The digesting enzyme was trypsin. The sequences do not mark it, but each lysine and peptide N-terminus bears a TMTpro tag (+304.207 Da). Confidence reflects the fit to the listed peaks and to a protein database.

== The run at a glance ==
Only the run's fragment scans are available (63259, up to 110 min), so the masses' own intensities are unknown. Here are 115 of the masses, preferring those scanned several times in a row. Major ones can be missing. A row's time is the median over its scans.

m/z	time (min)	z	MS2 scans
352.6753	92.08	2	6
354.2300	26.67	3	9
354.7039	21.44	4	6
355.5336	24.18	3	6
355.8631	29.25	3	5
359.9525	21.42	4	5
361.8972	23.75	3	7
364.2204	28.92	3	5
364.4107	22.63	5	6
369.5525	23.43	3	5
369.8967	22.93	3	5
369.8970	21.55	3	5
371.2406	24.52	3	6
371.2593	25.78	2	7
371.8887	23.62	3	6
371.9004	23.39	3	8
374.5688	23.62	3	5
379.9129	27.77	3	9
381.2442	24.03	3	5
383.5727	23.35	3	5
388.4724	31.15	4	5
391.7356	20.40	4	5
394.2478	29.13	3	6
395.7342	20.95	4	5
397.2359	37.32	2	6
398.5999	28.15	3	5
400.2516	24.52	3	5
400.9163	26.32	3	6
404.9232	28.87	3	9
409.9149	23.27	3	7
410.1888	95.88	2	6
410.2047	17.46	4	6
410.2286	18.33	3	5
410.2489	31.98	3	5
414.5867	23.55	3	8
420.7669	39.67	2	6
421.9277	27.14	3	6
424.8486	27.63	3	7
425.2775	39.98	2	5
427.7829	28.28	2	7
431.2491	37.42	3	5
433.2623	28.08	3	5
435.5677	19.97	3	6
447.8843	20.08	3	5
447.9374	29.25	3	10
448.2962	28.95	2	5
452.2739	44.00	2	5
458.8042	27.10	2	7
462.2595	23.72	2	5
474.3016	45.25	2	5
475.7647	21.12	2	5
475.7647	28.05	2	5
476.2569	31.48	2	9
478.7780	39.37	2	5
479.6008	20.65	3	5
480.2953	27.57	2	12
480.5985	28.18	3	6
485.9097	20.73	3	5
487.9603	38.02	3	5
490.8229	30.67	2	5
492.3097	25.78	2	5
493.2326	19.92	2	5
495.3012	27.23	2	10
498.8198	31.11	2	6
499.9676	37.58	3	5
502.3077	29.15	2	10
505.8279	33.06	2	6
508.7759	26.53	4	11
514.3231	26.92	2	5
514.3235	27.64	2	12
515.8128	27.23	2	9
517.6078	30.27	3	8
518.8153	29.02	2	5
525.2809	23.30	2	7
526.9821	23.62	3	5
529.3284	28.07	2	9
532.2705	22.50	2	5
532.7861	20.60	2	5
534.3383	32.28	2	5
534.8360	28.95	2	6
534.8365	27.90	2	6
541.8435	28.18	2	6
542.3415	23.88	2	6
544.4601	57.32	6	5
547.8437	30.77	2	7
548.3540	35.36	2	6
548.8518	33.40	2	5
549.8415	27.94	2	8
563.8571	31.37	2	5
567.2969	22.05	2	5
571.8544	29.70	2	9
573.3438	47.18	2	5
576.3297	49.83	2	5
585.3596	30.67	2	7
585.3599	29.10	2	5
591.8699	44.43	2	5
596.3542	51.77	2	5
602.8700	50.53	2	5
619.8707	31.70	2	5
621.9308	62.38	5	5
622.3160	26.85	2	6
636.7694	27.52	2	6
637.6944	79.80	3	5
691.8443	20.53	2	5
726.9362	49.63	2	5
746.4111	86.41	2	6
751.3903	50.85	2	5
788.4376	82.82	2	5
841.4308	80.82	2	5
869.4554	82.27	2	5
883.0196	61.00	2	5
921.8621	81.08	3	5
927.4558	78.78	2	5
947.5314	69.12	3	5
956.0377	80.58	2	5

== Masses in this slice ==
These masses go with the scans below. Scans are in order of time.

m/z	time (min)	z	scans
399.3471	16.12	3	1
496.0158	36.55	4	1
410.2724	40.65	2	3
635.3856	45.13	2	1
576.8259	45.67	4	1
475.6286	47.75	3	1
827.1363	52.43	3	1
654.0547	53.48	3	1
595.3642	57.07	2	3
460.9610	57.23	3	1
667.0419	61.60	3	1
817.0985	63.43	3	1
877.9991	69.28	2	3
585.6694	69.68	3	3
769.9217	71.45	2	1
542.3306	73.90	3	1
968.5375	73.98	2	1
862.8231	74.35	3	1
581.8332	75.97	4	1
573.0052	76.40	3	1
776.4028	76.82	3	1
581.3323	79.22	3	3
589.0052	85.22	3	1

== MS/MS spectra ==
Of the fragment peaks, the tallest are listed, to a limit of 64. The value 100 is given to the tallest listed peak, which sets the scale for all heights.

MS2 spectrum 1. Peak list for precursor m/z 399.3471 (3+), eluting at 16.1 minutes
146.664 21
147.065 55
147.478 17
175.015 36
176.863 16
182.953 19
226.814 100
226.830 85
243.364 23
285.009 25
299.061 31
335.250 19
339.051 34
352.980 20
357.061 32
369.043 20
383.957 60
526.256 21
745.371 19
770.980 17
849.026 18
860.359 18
Peptide: unidentified

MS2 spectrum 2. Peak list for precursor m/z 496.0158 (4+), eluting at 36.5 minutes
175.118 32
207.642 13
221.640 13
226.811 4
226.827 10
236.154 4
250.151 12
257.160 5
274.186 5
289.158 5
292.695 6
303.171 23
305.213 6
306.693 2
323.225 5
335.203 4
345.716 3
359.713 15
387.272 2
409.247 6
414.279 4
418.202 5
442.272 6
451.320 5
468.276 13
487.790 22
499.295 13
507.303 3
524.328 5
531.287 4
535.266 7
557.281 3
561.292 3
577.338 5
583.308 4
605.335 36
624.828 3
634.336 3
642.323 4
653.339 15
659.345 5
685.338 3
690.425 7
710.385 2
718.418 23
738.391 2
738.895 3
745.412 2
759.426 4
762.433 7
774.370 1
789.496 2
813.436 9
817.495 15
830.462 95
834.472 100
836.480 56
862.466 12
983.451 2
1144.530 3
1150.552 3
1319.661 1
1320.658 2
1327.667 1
Peptide: none found

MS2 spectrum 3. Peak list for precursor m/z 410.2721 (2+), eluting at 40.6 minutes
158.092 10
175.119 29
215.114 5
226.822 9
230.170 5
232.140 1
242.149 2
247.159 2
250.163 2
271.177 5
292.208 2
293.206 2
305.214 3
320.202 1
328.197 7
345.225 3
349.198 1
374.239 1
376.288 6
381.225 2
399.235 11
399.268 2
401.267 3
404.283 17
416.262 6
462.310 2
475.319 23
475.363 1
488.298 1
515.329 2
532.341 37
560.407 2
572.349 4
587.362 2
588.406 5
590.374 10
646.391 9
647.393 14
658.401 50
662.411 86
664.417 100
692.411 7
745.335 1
Peptide: unidentified

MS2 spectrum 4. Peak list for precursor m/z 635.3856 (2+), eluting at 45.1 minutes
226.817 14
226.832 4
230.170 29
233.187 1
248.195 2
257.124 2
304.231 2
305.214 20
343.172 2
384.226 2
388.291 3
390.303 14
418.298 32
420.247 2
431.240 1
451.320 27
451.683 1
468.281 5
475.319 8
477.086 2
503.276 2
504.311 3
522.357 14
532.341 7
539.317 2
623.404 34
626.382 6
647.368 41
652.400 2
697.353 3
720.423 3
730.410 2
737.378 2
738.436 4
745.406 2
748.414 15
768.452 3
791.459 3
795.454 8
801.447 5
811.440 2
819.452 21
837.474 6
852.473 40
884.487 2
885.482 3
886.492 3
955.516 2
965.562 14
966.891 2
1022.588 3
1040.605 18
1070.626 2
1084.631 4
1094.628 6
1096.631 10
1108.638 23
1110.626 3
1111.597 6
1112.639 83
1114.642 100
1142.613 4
Peptide: LGGDTAK
Est. probability: 0.99
Other possibilities: -
Ions assigned:
226.817 14 unknown
226.832 4 unknown
230.170 29 unknown
233.187 1 unknown
248.195 2 unknown
257.124 2 unknown
304.231 2 unknown
305.214 20 whole tag
343.172 2 unknown
384.226 2 unknown
388.291 3 unknown
390.303 14 a1
418.298 32 b1
420.247 2 unknown
431.240 1 unknown
451.320 27 y1
451.683 1 unknown
468.281 5 unknown
475.319 8 b2
477.086 2 unknown
503.276 2 unknown
504.311 3 unknown
522.357 14 y2
532.341 7 b3
539.317 2 unknown
623.404 34 y3
626.382 6 p-H2O++
647.368 41 b4
652.400 2 unknown
697.353 3 unknown
720.423 3 y4-H2O
730.410 2 b5-H2O
737.378 2 unknown
738.436 4 y4
745.406 2 unknown
748.414 15 b5
768.452 3 unknown
791.459 3 a6
795.454 8 y5
801.447 5 b6-H2O
811.440 2 unknown
819.452 21 b6
837.474 6 unknown
852.473 40 y6
884.487 2 unknown
885.482 3 unknown
886.492 3 unknown
955.516 2 unknown
965.562 14 unknown
966.891 2 unknown
1022.588 3 unknown
1040.605 18 unknown
1070.626 2 unknown
1084.631 4 unknown
1094.628 6 unknown
1096.631 10 unknown
1108.638 23 unknown
1110.626 3 unknown
1111.597 6 unknown
1112.639 83 unknown
1114.642 100 unknown
1142.613 4 unknown

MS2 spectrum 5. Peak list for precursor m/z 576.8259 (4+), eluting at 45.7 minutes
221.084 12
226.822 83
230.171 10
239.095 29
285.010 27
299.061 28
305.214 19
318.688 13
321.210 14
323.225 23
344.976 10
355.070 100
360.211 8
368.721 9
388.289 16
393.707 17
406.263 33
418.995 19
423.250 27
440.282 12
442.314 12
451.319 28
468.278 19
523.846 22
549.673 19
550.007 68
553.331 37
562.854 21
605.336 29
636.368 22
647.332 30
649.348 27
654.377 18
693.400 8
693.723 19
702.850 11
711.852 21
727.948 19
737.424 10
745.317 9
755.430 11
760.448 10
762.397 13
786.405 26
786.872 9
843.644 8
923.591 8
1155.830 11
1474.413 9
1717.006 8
Peptide: GGTEHPM[Oxidation]DLYKK
Est. probability: 0.90
Other possibilities: -
Ions assigned:
221.084 12 unknown
226.822 83 unknown
230.171 10 unknown
239.095 29 unknown
285.010 27 unknown
299.061 28 unknown
305.214 19 whole tag
318.688 13 unknown
321.210 14 unknown
323.225 23 unknown
344.976 10 unknown
355.070 100 unknown
360.211 8 unknown
368.721 9 unknown
388.289 16 unknown
393.707 17 b5++
406.263 33 unknown
418.995 19 unknown
423.250 27 unknown
440.282 12 unknown
442.314 12 y2++
451.319 28 y1
468.278 19 unknown
523.846 22 y3++
549.673 19 unknown
550.007 68 unknown
553.331 37 unknown
562.854 21 unknown
605.336 29 unknown
636.368 22 unknown
647.332 30 unknown
649.348 27 b4
654.377 18 unknown
693.400 8 unknown
693.723 19 unknown
702.850 11 unknown
711.852 21 unknown
727.948 19 unknown
737.424 10 unknown
745.317 9 unknown
755.430 11 unknown
760.448 10 unknown
762.397 13 unknown
786.405 26 b5
786.872 9 unknown
843.644 8 unknown
923.591 8 unknown
1155.830 11 unknown
1474.413 9 unknown
1717.006 8 unknown

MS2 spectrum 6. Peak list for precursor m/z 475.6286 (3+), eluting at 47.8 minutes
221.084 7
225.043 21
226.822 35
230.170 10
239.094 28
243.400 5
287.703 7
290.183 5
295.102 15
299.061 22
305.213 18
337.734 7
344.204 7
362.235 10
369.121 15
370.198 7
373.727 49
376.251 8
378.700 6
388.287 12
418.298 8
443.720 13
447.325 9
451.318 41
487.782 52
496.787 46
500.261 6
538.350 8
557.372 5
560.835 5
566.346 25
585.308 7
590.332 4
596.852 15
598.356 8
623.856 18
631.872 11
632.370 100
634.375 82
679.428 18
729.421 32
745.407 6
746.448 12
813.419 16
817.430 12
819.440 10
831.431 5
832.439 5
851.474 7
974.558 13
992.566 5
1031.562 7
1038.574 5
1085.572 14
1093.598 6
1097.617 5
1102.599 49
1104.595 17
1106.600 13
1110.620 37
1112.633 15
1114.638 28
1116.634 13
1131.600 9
Peptide: LRGDLDK
Est. probability: 0.95
Other possibilities: -
Ions assigned:
221.084 7 unknown
225.043 21 unknown
226.822 35 unknown
230.170 10 unknown
239.094 28 unknown
243.400 5 unknown
287.703 7 b2++
290.183 5 unknown
295.102 15 unknown
299.061 22 unknown
305.213 18 whole tag
337.734 7 unknown
344.204 7 unknown
362.235 10 unknown
369.121 15 unknown
370.198 7 unknown
373.727 49 b4++
376.251 8 unknown
378.700 6 unknown
388.287 12 unknown
418.298 8 b1
443.720 13 unknown
447.325 9 unknown
451.318 41 y1
487.782 52 b6++
496.787 46 unknown
500.261 6 unknown
538.350 8 unknown
557.372 5 b2-NH3
560.835 5 unknown
566.346 25 y2
585.308 7 unknown
590.332 4 unknown
596.852 15 unknown
598.356 8 unknown
623.856 18 unknown
631.872 11 unknown
632.370 100 unknown
634.375 82 unknown
679.428 18 y3
729.421 32 b4-NH3
745.407 6 unknown
746.448 12 b4
813.419 16 unknown
817.430 12 unknown
819.440 10 unknown
831.431 5 unknown
832.439 5 unknown
851.474 7 y5
974.558 13 b6
992.566 5 unknown
1031.562 7 unknown
1038.574 5 unknown
1085.572 14 unknown
1093.598 6 unknown
1097.617 5 unknown
1102.599 49 unknown
1104.595 17 unknown
1106.600 13 unknown
1110.620 37 unknown
1112.633 15 unknown
1114.638 28 unknown
1116.634 13 unknown
1131.600 9 unknown

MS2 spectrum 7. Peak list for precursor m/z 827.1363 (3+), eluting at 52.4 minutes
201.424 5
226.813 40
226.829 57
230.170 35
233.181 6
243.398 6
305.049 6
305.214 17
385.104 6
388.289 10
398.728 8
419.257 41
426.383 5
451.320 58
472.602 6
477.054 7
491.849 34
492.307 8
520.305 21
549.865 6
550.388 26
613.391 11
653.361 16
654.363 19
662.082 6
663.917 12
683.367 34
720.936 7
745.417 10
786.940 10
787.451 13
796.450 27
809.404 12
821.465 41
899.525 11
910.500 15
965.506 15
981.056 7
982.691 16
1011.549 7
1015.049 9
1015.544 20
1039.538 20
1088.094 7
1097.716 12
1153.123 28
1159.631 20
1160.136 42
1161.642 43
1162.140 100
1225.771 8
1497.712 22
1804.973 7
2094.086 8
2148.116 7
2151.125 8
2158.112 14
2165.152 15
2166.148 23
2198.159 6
Peptide: NTYLNENTQDKVK
Est. probability: 0.99
Other possibilities: -
Ions assigned:
201.424 5 unknown
226.813 40 unknown
226.829 57 unknown
230.170 35 unknown
233.181 6 unknown
243.398 6 unknown
305.049 6 unknown
305.214 17 whole tag
385.104 6 unknown
388.289 10 unknown
398.728 8 unknown
419.257 41 b1
426.383 5 unknown
451.320 58 y1
472.602 6 unknown
477.054 7 unknown
491.849 34 y3++
492.307 8 a2
520.305 21 b2
549.865 6 unknown
550.388 26 y2
613.391 11 y5++
653.361 16 unknown
654.363 19 unknown
662.082 6 unknown
663.917 12 y6++
683.367 34 b3
720.936 7 y7++
745.417 10 unknown
786.940 10 unknown
787.451 13 unknown
796.450 27 b4
809.404 12 unknown
821.465 41 p-NH3+++
899.525 11 unknown
910.500 15 b5
965.506 15 b11++
981.056 7 unknown
982.691 16 y3
1011.549 7 a6
1015.049 9 b12++
1015.544 20 b12++ M+1
1039.538 20 b6
1088.094 7 unknown
1097.716 12 y4
1153.123 28 unknown
1159.631 20 unknown
1160.136 42 unknown
1161.642 43 unknown
1162.140 100 unknown
1225.771 8 y5
1497.712 22 b10
1804.973 7 unknown
2094.086 8 unknown
2148.116 7 unknown
2151.125 8 unknown
2158.112 14 unknown
2165.152 15 unknown
2166.148 23 unknown
2198.159 6 unknown

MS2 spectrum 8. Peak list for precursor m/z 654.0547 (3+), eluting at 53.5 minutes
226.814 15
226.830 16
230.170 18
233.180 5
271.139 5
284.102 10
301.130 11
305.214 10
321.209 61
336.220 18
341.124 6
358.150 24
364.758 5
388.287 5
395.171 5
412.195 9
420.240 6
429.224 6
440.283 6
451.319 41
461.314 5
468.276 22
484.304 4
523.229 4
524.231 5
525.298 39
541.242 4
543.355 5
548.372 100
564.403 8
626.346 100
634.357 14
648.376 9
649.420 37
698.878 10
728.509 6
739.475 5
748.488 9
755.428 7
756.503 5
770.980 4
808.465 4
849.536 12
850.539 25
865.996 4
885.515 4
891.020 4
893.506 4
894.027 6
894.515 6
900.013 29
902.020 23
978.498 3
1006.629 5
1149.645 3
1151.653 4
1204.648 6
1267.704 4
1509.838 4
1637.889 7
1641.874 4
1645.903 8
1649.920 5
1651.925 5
Peptide: RVPVPNANDEIK
Est. probability: 0.99
Other possibilities: -
Ions assigned:
226.814 15 unknown
226.830 16 unknown
230.170 18 unknown
233.180 5 unknown
271.139 5 unknown
284.102 10 unknown
301.130 11 unknown
305.214 10 whole tag
321.209 61 unknown
336.220 18 unknown
341.124 6 unknown
358.150 24 unknown
364.758 5 unknown
388.287 5 unknown
395.171 5 unknown
412.195 9 unknown
420.240 6 unknown
429.224 6 unknown
440.283 6 unknown
451.319 41 y1
461.314 5 b1
468.276 22 unknown
484.304 4 b6++
523.229 4 unknown
524.231 5 unknown
525.298 39 unknown
541.242 4 unknown
543.355 5 b2-NH3
548.372 100 unknown
564.403 8 y2
626.346 100 unknown
634.357 14 b9++
648.376 9 p-NH3+++
649.420 37 unknown
698.878 10 b10++
728.509 6 a4
739.475 5 b4-NH3
748.488 9 unknown
755.428 7 b11++
756.503 5 b4
770.980 4 unknown
808.465 4 y4
849.536 12 unknown
850.539 25 unknown
865.996 4 unknown
885.515 4 unknown
891.020 4 unknown
893.506 4 unknown
894.027 6 unknown
894.515 6 unknown
900.013 29 unknown
902.020 23 unknown
978.498 3 unknown
1006.629 5 unknown
1149.645 3 unknown
1151.653 4 unknown
1204.648 6 y8
1267.704 4 b9
1509.838 4 b11
1637.889 7 unknown
1641.874 4 unknown
1645.903 8 unknown
1649.920 5 unknown
1651.925 5 unknown

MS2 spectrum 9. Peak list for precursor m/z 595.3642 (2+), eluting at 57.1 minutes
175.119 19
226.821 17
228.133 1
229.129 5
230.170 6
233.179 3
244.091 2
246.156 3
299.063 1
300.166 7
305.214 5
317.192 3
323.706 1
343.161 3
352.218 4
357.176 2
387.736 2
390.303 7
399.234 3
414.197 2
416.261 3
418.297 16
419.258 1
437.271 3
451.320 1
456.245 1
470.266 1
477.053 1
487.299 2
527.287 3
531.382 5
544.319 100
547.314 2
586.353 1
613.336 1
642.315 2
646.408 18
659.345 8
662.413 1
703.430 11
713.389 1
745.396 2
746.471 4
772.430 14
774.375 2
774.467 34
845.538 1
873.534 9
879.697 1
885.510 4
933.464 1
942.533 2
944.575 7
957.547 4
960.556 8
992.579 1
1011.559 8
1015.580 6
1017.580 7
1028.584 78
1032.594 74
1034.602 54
Peptide: LIDGAVAAR
Est. probability: 0.99
Other possibilities: -
Ions assigned:
175.119 19 y1
226.821 17 unknown
228.133 1 internal-GAV
229.129 5 y2-NH3
230.170 6 unknown
233.179 3 unknown
244.091 2 internal-DGA
246.156 3 y2
299.063 1 unknown
300.166 7 y3-NH3
305.214 5 whole tag
317.192 3 y3
323.706 1 unknown
343.161 3 internal-DGAV
352.218 4 unknown
357.176 2 internal-IDGA
387.736 2 unknown
390.303 7 a1
399.234 3 y4-NH3
414.197 2 unknown
416.261 3 y4
418.297 16 b1
419.258 1 unknown
437.271 3 unknown
451.320 1 unknown
456.245 1 unknown
470.266 1 y5-NH3
477.053 1 unknown
487.299 2 y5
527.287 3 y6-NH3
531.382 5 b2
544.319 100 y6
547.314 2 unknown
586.353 1 p-H2O++
613.336 1 unknown
642.315 2 y7-NH3
646.408 18 b3
659.345 8 y7
662.413 1 unknown
703.430 11 b4
713.389 1 unknown
745.396 2 unknown
746.471 4 a5
772.430 14 y8
774.375 2 unknown
774.467 34 b5
845.538 1 a6
873.534 9 b6
879.697 1 unknown
885.510 4 unknown
933.464 1 unknown
942.533 2 unknown
944.575 7 b7
957.547 4 unknown
960.556 8 unknown
992.579 1 unknown
1011.559 8 unknown
1015.580 6 unknown
1017.580 7 unknown
1028.584 78 unknown
1032.594 74 unknown
1034.602 54 unknown

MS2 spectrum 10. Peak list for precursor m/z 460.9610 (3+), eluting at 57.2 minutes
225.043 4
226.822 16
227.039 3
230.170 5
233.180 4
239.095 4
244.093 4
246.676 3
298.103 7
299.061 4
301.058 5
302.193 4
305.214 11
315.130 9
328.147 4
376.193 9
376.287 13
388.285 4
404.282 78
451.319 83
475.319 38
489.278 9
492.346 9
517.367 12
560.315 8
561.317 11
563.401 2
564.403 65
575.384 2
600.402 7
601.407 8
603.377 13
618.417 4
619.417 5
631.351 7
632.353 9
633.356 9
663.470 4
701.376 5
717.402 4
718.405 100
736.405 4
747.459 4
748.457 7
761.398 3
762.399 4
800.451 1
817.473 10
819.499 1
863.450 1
Peptide: VAQDVIK
Est. probability: 0.99
Other possibilities: -
Ions assigned:
225.043 4 unknown
226.822 16 unknown
227.039 3 unknown
230.170 5 unknown
233.180 4 unknown
239.095 4 unknown
244.093 4 internal-QD
246.676 3 unknown
298.103 7 unknown
299.061 4 unknown
301.058 5 unknown
302.193 4 unknown
305.214 11 whole tag
315.130 9 internal-AQD
328.147 4 unknown
376.193 9 unknown
376.287 13 a1
388.285 4 unknown
404.282 78 b1
451.319 83 y1
475.319 38 b2
489.278 9 unknown
492.346 9 unknown
517.367 12 unknown
560.315 8 unknown
561.317 11 unknown
563.401 2 unknown
564.403 65 y2
575.384 2 a3
600.402 7 unknown
601.407 8 unknown
603.377 13 b3
618.417 4 unknown
619.417 5 unknown
631.351 7 unknown
632.353 9 unknown
633.356 9 unknown
663.470 4 y3
701.376 5 b4-NH3
717.402 4 unknown
718.405 100 b4
736.405 4 unknown
747.459 4 unknown
748.457 7 unknown
761.398 3 unknown
762.399 4 unknown
800.451 1 b5-NH3
817.473 10 b5
819.499 1 unknown
863.450 1 unknown
Further peaks fit a co-eluting peptide: VLTEAAINSR, 3+, precursor 459.94. Ions: y3 376.193, y4 489.278, b2 517.367, y5 560.315, b3 618.417, y6 631.351, b4 747.459

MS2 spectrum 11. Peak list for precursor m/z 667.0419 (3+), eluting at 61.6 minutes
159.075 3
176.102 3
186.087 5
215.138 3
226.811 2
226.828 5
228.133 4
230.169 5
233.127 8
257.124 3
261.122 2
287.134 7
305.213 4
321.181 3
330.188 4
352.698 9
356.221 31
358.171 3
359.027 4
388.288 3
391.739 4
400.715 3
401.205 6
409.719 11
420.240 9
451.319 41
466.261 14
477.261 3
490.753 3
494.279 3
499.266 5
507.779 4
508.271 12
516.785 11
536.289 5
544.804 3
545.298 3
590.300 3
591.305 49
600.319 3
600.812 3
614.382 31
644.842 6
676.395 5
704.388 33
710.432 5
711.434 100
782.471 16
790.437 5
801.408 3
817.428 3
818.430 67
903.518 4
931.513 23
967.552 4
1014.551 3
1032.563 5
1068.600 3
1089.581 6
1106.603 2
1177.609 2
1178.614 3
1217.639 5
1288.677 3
Peptide: DGNLNLTGQAPYK
Est. probability: 0.99
Other possibilities: -
Ions assigned:
159.075 3 internal-TG
176.102 3 unknown
186.087 5 internal-GQ
215.138 3 internal-LT
226.811 2 unknown
226.828 5 unknown
228.133 4 internal-NL
230.169 5 unknown
233.127 8 internal-PY-CO
257.124 3 internal-GQA
261.122 2 internal-PY
287.134 7 internal-TGQ
305.213 4 whole tag
321.181 3 unknown
330.188 4 unknown
352.698 9 unknown
356.221 31 y3++
358.171 3 internal-TGQA
359.027 4 unknown
388.288 3 unknown
391.739 4 y4++
400.715 3 unknown
401.205 6 unknown
409.719 11 unknown
420.240 9 b1
451.319 41 y1
466.261 14 unknown
477.261 3 b2
490.753 3 unknown
494.279 3 unknown
499.266 5 unknown
507.779 4 unknown
508.271 12 unknown
516.785 11 unknown
536.289 5 unknown
544.804 3 unknown
545.298 3 unknown
590.300 3 unknown
591.305 49 b3
600.319 3 unknown
600.812 3 unknown
614.382 31 y2
644.842 6 unknown
676.395 5 a4
704.388 33 b4
710.432 5 unknown
711.434 100 y3
782.471 16 y4
790.437 5 y12++
801.408 3 b5-NH3
817.428 3 unknown
818.430 67 b5
903.518 4 a6
931.513 23 b6
967.552 4 y6
1014.551 3 b7-H2O
1032.563 5 b7
1068.600 3 y7
1089.581 6 b8
1106.603 2 unknown
1177.609 2 unknown
1178.614 3 unknown
1217.639 5 b9
1288.677 3 b10

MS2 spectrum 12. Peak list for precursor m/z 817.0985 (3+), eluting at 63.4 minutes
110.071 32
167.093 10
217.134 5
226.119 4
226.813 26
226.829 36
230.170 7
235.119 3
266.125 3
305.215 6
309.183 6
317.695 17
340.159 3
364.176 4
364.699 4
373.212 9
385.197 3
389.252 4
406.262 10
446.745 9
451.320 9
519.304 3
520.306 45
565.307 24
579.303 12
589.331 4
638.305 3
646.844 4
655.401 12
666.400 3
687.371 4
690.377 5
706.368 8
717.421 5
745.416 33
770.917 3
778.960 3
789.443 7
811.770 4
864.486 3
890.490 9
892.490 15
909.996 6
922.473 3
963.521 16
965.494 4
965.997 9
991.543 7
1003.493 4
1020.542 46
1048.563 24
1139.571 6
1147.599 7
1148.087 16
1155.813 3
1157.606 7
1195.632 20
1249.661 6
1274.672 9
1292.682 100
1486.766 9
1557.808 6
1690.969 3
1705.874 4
Peptide: TNPQFAGHPFGTTVTAETLR
Est. probability: 0.99
Other possibilities: -
Ions assigned:
110.071 32 imm H
167.093 10 unknown
217.134 5 unknown
226.119 4 internal-PQ
226.813 26 unknown
226.829 36 unknown
230.170 7 unknown
235.119 3 internal-HP
266.125 3 internal-AGH
305.215 6 whole tag
309.183 6 unknown
317.695 17 unknown
340.159 3 internal-NPQ
364.176 4 unknown
364.699 4 unknown
373.212 9 unknown
385.197 3 unknown
389.252 4 y3
406.262 10 b1
446.745 9 unknown
451.320 9 unknown
519.304 3 unknown
520.306 45 b2
565.307 24 unknown
579.303 12 b8++
589.331 4 y5
638.305 3 internal-PQFAGH
646.844 4 y12++
655.401 12 unknown
666.400 3 unknown
687.371 4 unknown
690.377 5 y6
706.368 8 y13-H2O++
717.421 5 a4
745.416 33 b4
770.917 3 unknown
778.960 3 unknown
789.443 7 y7
811.770 4 unknown
864.486 3 a5
890.490 9 y8
892.490 15 b5
909.996 6 unknown
922.473 3 b15-NH3++
963.521 16 b6
965.494 4 y18++
965.997 9 y18++ M+1
991.543 7 y9
1003.493 4 unknown
1020.542 46 b7
1048.563 24 y10
1139.571 6 unknown
1147.599 7 unknown
1148.087 16 unknown
1155.813 3 unknown
1157.606 7 b8
1195.632 20 y11
1249.661 6 unknown
1274.672 9 y12-H2O
1292.682 100 y12
1486.766 9 y14
1557.808 6 y15
1690.969 3 unknown
1705.874 4 unknown

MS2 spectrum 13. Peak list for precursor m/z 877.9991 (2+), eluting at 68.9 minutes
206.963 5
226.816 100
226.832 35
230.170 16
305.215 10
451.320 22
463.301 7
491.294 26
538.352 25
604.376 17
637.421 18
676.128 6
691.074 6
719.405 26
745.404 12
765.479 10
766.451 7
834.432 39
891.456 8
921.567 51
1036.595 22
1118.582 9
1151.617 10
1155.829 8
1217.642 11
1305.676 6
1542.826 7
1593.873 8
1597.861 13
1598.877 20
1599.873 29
Peptide: WIDN[Deamidated]GVQVSK
Est. probability: 0.99
Other possibilities: -
Ions assigned:
206.963 5 unknown
226.816 100 unknown
226.832 35 unknown
230.170 16 unknown
305.215 10 whole tag
451.320 22 y1
463.301 7 a1
491.294 26 b1
538.352 25 y2
604.376 17 b2
637.421 18 y3
676.128 6 unknown
691.074 6 unknown
719.405 26 b3
745.404 12 unknown
765.479 10 y4
766.451 7 unknown
834.432 39 b4
891.456 8 b5
921.567 51 y6
1036.595 22 y7
1118.582 9 b7
1151.617 10 y8
1155.829 8 unknown
1217.642 11 b8
1305.676 6 unknown
1542.826 7 unknown
1593.873 8 unknown
1597.861 13 unknown
1598.877 20 unknown
1599.873 29 unknown

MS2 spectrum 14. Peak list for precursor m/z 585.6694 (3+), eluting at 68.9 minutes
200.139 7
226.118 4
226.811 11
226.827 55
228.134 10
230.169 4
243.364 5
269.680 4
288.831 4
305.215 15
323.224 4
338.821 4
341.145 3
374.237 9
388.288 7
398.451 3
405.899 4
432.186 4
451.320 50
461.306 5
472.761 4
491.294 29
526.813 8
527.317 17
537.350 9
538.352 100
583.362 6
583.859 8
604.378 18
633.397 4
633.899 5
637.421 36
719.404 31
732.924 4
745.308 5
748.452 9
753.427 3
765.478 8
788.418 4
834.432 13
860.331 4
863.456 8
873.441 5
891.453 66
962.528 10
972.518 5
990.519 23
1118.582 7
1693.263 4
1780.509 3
The same neutral mass as scan 13, in a different charge state and at about the same time. The peaks in common include scan 13's b3, b4, b5, b7, y1, y2, y3 and y4.
Peptide: WIDN[Deamidated]GVQVSK
Est. probability: 0.99
Other possibilities: -
Ions assigned:
200.139 7 internal-VQ-CO
226.118 4 unknown
226.811 11 unknown
226.827 55 unknown
228.134 10 internal-VQ
230.169 4 unknown
243.364 5 unknown
269.680 4 y2++
288.831 4 unknown
305.215 15 whole tag
323.224 4 unknown
338.821 4 unknown
341.145 3 unknown
374.237 9 y4-H2O++
388.288 7 unknown
398.451 3 unknown
405.899 4 unknown
432.186 4 unknown
451.320 50 y1
461.306 5 unknown
472.761 4 unknown
491.294 29 b1
526.813 8 unknown
527.317 17 unknown
537.350 9 unknown
538.352 100 y2
583.362 6 unknown
583.859 8 unknown
604.378 18 b2
633.397 4 unknown
633.899 5 unknown
637.421 36 y3
719.404 31 b3
732.924 4 unknown
745.308 5 unknown
748.452 9 y4-NH3
753.427 3 unknown
765.478 8 y4
788.418 4 unknown
834.432 13 b4
860.331 4 unknown
863.456 8 a5
873.441 5 b5-H2O
891.453 66 b5
962.528 10 a6
972.518 5 b6-H2O
990.519 23 b6
1118.582 7 b7
1693.263 4 unknown
1780.509 3 unknown

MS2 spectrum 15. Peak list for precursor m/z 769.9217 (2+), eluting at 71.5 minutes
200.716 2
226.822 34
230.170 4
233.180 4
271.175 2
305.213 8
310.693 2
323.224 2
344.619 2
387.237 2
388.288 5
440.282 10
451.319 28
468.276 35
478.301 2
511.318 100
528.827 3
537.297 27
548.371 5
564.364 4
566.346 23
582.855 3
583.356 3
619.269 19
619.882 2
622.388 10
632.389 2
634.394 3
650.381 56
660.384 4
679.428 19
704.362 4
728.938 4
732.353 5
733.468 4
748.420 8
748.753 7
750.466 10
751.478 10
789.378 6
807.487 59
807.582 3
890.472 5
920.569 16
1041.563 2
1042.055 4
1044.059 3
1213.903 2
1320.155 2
Peptide: not identified

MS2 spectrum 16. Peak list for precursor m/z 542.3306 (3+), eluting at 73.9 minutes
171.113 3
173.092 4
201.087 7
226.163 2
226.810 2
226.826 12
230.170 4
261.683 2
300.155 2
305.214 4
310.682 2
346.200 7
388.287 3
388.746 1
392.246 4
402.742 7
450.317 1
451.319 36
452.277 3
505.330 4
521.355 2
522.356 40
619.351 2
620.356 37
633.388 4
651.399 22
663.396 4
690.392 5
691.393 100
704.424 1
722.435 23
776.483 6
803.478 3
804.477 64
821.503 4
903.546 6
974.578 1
Peptide: SIDAIVAEAK
Est. probability: 0.99
Other possibilities: -
Ions assigned:
171.113 3 internal-VA
173.092 4 internal-AE-CO
201.087 7 internal-AE
226.163 2 y1++
226.810 2 unknown
226.826 12 unknown
230.170 4 unknown
261.683 2 y2++
300.155 2 internal-IDA
305.214 4 whole tag
310.682 2 unknown
346.200 7 unknown
388.287 3 unknown
388.746 1 unknown
392.246 4 b1
402.742 7 y5-NH3++
450.317 1 unknown
451.319 36 y1
452.277 3 unknown
505.330 4 b2
521.355 2 unknown
522.356 40 y2
619.351 2 unknown
620.356 37 b3
633.388 4 y3-H2O
651.399 22 y3
663.396 4 a4
690.392 5 unknown
691.393 100 b4
704.424 1 y4-H2O
722.435 23 y4
776.483 6 a5
803.478 3 unknown
804.477 64 b5
821.503 4 y5
903.546 6 b6
974.578 1 b7

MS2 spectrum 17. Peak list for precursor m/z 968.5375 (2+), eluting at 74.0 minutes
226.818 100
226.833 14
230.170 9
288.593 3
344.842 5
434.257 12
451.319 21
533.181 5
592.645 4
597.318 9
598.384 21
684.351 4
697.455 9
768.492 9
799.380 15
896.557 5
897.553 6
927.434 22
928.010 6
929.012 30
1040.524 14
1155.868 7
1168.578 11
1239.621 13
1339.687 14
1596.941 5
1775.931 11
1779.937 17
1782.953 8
Peptide: EYSDQIQAVFK
Est. probability: 0.99
Other possibilities: -
Ions assigned:
226.818 100 unknown
226.833 14 unknown
230.170 9 unknown
288.593 3 unknown
344.842 5 unknown
434.257 12 b1
451.319 21 y1
533.181 5 unknown
592.645 4 unknown
597.318 9 b2
598.384 21 y2
684.351 4 b3
697.455 9 y3
768.492 9 y4
799.380 15 b4
896.557 5 y5
897.553 6 unknown
927.434 22 b5
928.010 6 unknown
929.012 30 unknown
1040.524 14 b6
1155.868 7 unknown
1168.578 11 b7
1239.621 13 b8
1339.687 14 unknown
1596.941 5 unknown
1775.931 11 unknown
1779.937 17 unknown
1782.953 8 unknown

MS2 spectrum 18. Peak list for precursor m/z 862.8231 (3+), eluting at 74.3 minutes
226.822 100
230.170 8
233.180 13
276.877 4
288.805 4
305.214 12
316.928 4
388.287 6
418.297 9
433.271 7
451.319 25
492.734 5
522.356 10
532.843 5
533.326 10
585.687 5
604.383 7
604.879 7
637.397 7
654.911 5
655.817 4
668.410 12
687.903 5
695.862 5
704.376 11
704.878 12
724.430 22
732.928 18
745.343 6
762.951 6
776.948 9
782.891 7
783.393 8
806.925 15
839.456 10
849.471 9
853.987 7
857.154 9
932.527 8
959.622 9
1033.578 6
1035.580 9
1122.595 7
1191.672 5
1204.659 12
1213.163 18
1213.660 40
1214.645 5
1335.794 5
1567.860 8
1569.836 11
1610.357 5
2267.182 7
Peptide: IDKLEQESPVDSWK
Est. probability: 0.99
Other possibilities: -
Ions assigned:
226.822 100 unknown
230.170 8 unknown
233.180 13 unknown
276.877 4 unknown
288.805 4 unknown
305.214 12 whole tag
316.928 4 unknown
388.287 6 unknown
418.297 9 b1
433.271 7 unknown
451.319 25 y1
492.734 5 unknown
522.356 10 unknown
532.843 5 unknown
533.326 10 b2
585.687 5 unknown
604.383 7 b5++
604.879 7 b5++ M+1
637.397 7 y2
654.911 5 unknown
655.817 4 unknown
668.410 12 b6++
687.903 5 unknown
695.862 5 unknown
704.376 11 unknown
704.878 12 unknown
724.430 22 y3
732.928 18 b7++
745.343 6 unknown
762.951 6 unknown
776.948 9 unknown
782.891 7 unknown
783.393 8 unknown
806.925 15 unknown
839.456 10 y4
849.471 9 unknown
853.987 7 unknown
857.154 9 p-NH3+++
932.527 8 unknown
959.622 9 unknown
1033.578 6 unknown
1035.580 9 y6
1122.595 7 y7
1191.672 5 unknown
1204.659 12 unknown
1213.163 18 unknown
1213.660 40 unknown
1214.645 5 unknown
1335.794 5 b6
1567.860 8 unknown
1569.836 11 unknown
1610.357 5 unknown
2267.182 7 unknown

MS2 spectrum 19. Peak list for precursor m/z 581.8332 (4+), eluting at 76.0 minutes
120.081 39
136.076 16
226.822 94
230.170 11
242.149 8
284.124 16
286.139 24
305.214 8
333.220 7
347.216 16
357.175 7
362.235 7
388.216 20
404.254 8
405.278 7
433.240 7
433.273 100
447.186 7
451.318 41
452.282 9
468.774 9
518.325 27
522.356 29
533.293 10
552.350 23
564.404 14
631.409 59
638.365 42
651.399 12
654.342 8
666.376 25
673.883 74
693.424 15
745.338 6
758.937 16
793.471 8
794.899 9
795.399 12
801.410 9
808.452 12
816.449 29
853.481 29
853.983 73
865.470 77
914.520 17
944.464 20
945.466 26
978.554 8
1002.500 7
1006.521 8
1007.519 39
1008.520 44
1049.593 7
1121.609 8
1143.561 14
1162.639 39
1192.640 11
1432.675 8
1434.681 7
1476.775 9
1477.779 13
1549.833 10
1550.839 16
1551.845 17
Peptide: QFIDGLALPEEEKAR
Est. probability: 0.99
Other possibilities: -
Ions assigned:
120.081 39 imm F
136.076 16 unknown
226.822 94 y3+++
230.170 11 unknown
242.149 8 internal-GLA
284.124 16 unknown
286.139 24 internal-IDG
305.214 8 whole tag
333.220 7 unknown
347.216 16 unknown
357.175 7 internal-DGLA
362.235 7 unknown
388.216 20 y7+++
404.254 8 y4++
405.278 7 a1
433.240 7 unknown
433.273 100 b1
447.186 7 unknown
451.318 41 unknown
452.282 9 unknown
468.774 9 y5++
518.325 27 unknown
522.356 29 unknown
533.293 10 y6++
552.350 23 a2
564.404 14 unknown
631.409 59 unknown
638.365 42 y8++
651.399 12 unknown
654.342 8 unknown
666.376 25 unknown
673.883 74 y9++
693.424 15 b3
745.338 6 unknown
758.937 16 y11++
793.471 8 unknown
794.899 9 unknown
795.399 12 unknown
801.410 9 unknown
808.452 12 b4
816.449 29 y12++
853.481 29 unknown
853.983 73 unknown
865.470 77 b5
914.520 17 unknown
944.464 20 unknown
945.466 26 unknown
978.554 8 b6
1002.500 7 unknown
1006.521 8 unknown
1007.519 39 unknown
1008.520 44 unknown
1049.593 7 b7
1121.609 8 unknown
1143.561 14 unknown
1162.639 39 y7
1192.640 11 unknown
1432.675 8 unknown
1434.681 7 unknown
1476.775 9 unknown
1477.779 13 unknown
1549.833 10 unknown
1550.839 16 unknown
1551.845 17 unknown

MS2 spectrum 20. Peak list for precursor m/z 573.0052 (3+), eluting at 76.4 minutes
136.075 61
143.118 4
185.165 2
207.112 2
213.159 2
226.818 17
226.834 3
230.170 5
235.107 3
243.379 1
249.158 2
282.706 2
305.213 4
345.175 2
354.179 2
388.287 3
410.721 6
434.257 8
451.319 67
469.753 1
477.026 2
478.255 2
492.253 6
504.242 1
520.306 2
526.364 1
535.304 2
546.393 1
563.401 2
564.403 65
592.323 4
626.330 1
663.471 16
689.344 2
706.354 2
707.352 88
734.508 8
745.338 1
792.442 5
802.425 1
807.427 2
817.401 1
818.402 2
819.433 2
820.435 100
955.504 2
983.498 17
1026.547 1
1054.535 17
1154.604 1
Peptide: Q[Deamidated]TGDLYAVLK
Est. probability: 0.99
Other possibilities: -
Ions assigned:
136.075 61 imm Y
143.118 4 unknown
185.165 2 internal-VL-CO
207.112 2 internal-YA-CO
213.159 2 internal-VL
226.818 17 unknown
226.834 3 unknown
230.170 5 unknown
235.107 3 internal-YA
243.379 1 unknown
249.158 2 unknown
282.706 2 y2++
305.213 4 whole tag
345.175 2 unknown
354.179 2 unknown
388.287 3 unknown
410.721 6 unknown
434.257 8 b1
451.319 67 y1
469.753 1 unknown
477.026 2 unknown
478.255 2 unknown
492.253 6 unknown
504.242 1 unknown
520.306 2 unknown
526.364 1 unknown
535.304 2 b2
546.393 1 y2-H2O
563.401 2 unknown
564.403 65 y2
592.323 4 b3
626.330 1 unknown
663.471 16 y3
689.344 2 b4-H2O
706.354 2 unknown
707.352 88 b4
734.508 8 y4
745.338 1 unknown
792.442 5 a5
802.425 1 b5-H2O
807.427 2 unknown
817.401 1 unknown
818.402 2 unknown
819.433 2 unknown
820.435 100 b5
955.504 2 a6
983.498 17 b6
1026.547 1 a7
1054.535 17 b7
1154.604 1 unknown

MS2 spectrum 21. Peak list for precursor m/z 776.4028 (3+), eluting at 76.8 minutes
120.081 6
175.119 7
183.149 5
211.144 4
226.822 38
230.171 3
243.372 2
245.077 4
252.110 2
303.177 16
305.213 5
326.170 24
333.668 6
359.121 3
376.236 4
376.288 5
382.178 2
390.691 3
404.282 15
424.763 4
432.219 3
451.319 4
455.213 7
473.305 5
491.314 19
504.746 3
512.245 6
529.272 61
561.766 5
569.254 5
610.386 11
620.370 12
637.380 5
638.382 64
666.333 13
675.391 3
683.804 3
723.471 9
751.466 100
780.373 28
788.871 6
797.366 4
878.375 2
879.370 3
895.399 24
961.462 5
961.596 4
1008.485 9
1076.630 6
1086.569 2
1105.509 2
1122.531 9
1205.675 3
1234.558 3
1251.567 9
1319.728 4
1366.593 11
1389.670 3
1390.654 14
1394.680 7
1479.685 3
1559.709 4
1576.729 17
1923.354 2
Peptide: VSFLPLDENLDNHPEQR
Est. probability: 0.99
Other possibilities: -
Ions assigned:
120.081 6 imm F
175.119 7 y1
183.149 5 internal-LP-CO
211.144 4 internal-LP
226.822 38 unknown
230.171 3 unknown
243.372 2 unknown
245.077 4 internal-DE
252.110 2 internal-NH
303.177 16 y2
305.213 5 whole tag
326.170 24 internal-PLD
333.668 6 y5++
359.121 3 internal-DEN
376.236 4 unknown
376.288 5 a1
382.178 2 y6-NH3++
390.691 3 y6++
404.282 15 b1
424.763 4 unknown
432.219 3 y3
451.319 4 unknown
455.213 7 internal-PLDE
473.305 5 b2-H2O
491.314 19 b2
504.746 3 y8++
512.245 6 y4-NH3
529.272 61 y4
561.766 5 y9++
569.254 5 internal-PLDEN
610.386 11 a3
620.370 12 b3-H2O
637.380 5 unknown
638.382 64 b3
666.333 13 y5
675.391 3 unknown
683.804 3 y11++
723.471 9 a4
751.466 100 b4
780.373 28 y6
788.871 6 y13++
797.366 4 unknown
878.375 2 y7-NH3
879.370 3 y7-NH3 M+1
895.399 24 y7
961.462 5 unknown
961.596 4 b6
1008.485 9 y8
1076.630 6 b7
1086.569 2 unknown
1105.509 2 y9-NH3
1122.531 9 y9
1205.675 3 b8
1234.558 3 unknown
1251.567 9 y10
1319.728 4 b9
1366.593 11 y11
1389.670 3 unknown
1390.654 14 unknown
1394.680 7 unknown
1479.685 3 y12
1559.709 4 y13-NH3
1576.729 17 y13
1923.354 2 unknown

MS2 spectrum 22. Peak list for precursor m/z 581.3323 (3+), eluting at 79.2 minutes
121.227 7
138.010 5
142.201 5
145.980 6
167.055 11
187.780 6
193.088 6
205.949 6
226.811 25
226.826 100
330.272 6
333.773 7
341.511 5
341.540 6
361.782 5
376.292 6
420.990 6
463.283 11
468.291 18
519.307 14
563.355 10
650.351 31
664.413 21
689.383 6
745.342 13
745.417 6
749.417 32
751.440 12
Peptide: VDMVLESPVPPVR
Est. probability: 0.99
Other possibilities: -
Ions assigned:
121.227 7 unknown
138.010 5 unknown
142.201 5 unknown
145.980 6 unknown
167.055 11 unknown
187.780 6 unknown
193.088 6 unknown
205.949 6 unknown
226.811 25 unknown
226.826 100 unknown
330.272 6 unknown
333.773 7 unknown
341.511 5 unknown
341.540 6 unknown
361.782 5 unknown
376.292 6 unknown
420.990 6 unknown
463.283 11 unknown
468.291 18 y4
519.307 14 b2
563.355 10 unknown
650.351 31 b3
664.413 21 y6
689.383 6 unknown
745.342 13 unknown
745.417 6 unknown
749.417 32 b4
751.440 12 y7

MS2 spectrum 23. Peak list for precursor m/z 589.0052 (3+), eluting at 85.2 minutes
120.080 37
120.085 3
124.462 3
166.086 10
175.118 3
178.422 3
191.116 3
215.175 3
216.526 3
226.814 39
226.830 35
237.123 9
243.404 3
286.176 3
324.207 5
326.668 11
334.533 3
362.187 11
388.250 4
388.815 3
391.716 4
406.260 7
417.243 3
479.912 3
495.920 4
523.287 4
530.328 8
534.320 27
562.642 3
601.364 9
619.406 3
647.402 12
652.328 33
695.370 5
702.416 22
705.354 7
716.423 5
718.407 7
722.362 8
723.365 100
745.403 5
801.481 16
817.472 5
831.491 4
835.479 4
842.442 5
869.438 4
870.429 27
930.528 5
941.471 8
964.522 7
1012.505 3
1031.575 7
Peptide: TQLSTEVTALLER
Est. probability: 0.99
Other possibilities: -
Ions assigned:
120.080 37 unknown
120.085 3 unknown
124.462 3 unknown
166.086 10 unknown
175.118 3 y1
178.422 3 unknown
191.116 3 unknown
215.175 3 unknown
216.526 3 unknown
226.814 39 unknown
226.830 35 unknown
237.123 9 unknown
243.404 3 unknown
286.176 3 internal-TAL
324.207 5 unknown
326.668 11 unknown
334.533 3 unknown
362.187 11 unknown
388.250 4 unknown
388.815 3 unknown
391.716 4 unknown
406.260 7 b1
417.243 3 y3
479.912 3 unknown
495.920 4 unknown
523.287 4 unknown
530.328 8 y4
534.320 27 b2
562.642 3 unknown
601.364 9 y5
619.406 3 a3
647.402 12 b3
652.328 33 unknown
695.370 5 unknown
702.416 22 y6
705.354 7 unknown
716.423 5 b4-H2O
718.407 7 unknown
722.362 8 unknown
723.365 100 unknown
745.403 5 unknown
801.481 16 y7
817.472 5 b5-H2O
831.491 4 unknown
835.479 4 b5
842.442 5 unknown
869.438 4 unknown
870.429 27 unknown
930.528 5 y8
941.471 8 unknown
964.522 7 b6
1012.505 3 unknown
1031.575 7 y9

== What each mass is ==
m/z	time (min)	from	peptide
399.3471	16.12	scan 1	unknown
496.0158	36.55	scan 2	unknown
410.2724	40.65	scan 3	unknown
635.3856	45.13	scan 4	LGGDTAK
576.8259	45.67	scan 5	GGTEHPM[Oxidation]DLYKK
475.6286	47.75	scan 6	LRGDLDK
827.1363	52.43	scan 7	NTYLNENTQDKVK
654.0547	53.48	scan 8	RVPVPNANDEIK
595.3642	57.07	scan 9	LIDGAVAAR
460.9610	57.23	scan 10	VAQDVIK
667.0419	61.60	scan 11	DGNLNLTGQAPYK
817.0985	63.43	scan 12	TNPQFAGHPFGTTVTAETLR
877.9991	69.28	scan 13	WIDN[Deamidated]GVQVSK
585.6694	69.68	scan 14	WIDN[Deamidated]GVQVSK
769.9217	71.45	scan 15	unknown
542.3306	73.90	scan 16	SIDAIVAEAK
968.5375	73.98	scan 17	EYSDQIQAVFK
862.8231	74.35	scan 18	IDKLEQESPVDSWK
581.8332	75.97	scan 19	QFIDGLALPEEEKAR
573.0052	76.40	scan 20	Q[Deamidated]TGDLYAVLK
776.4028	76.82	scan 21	VSFLPLDENLDNHPEQR
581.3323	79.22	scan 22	VDMVLESPVPPVR
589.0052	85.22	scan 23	TQLSTEVTALLER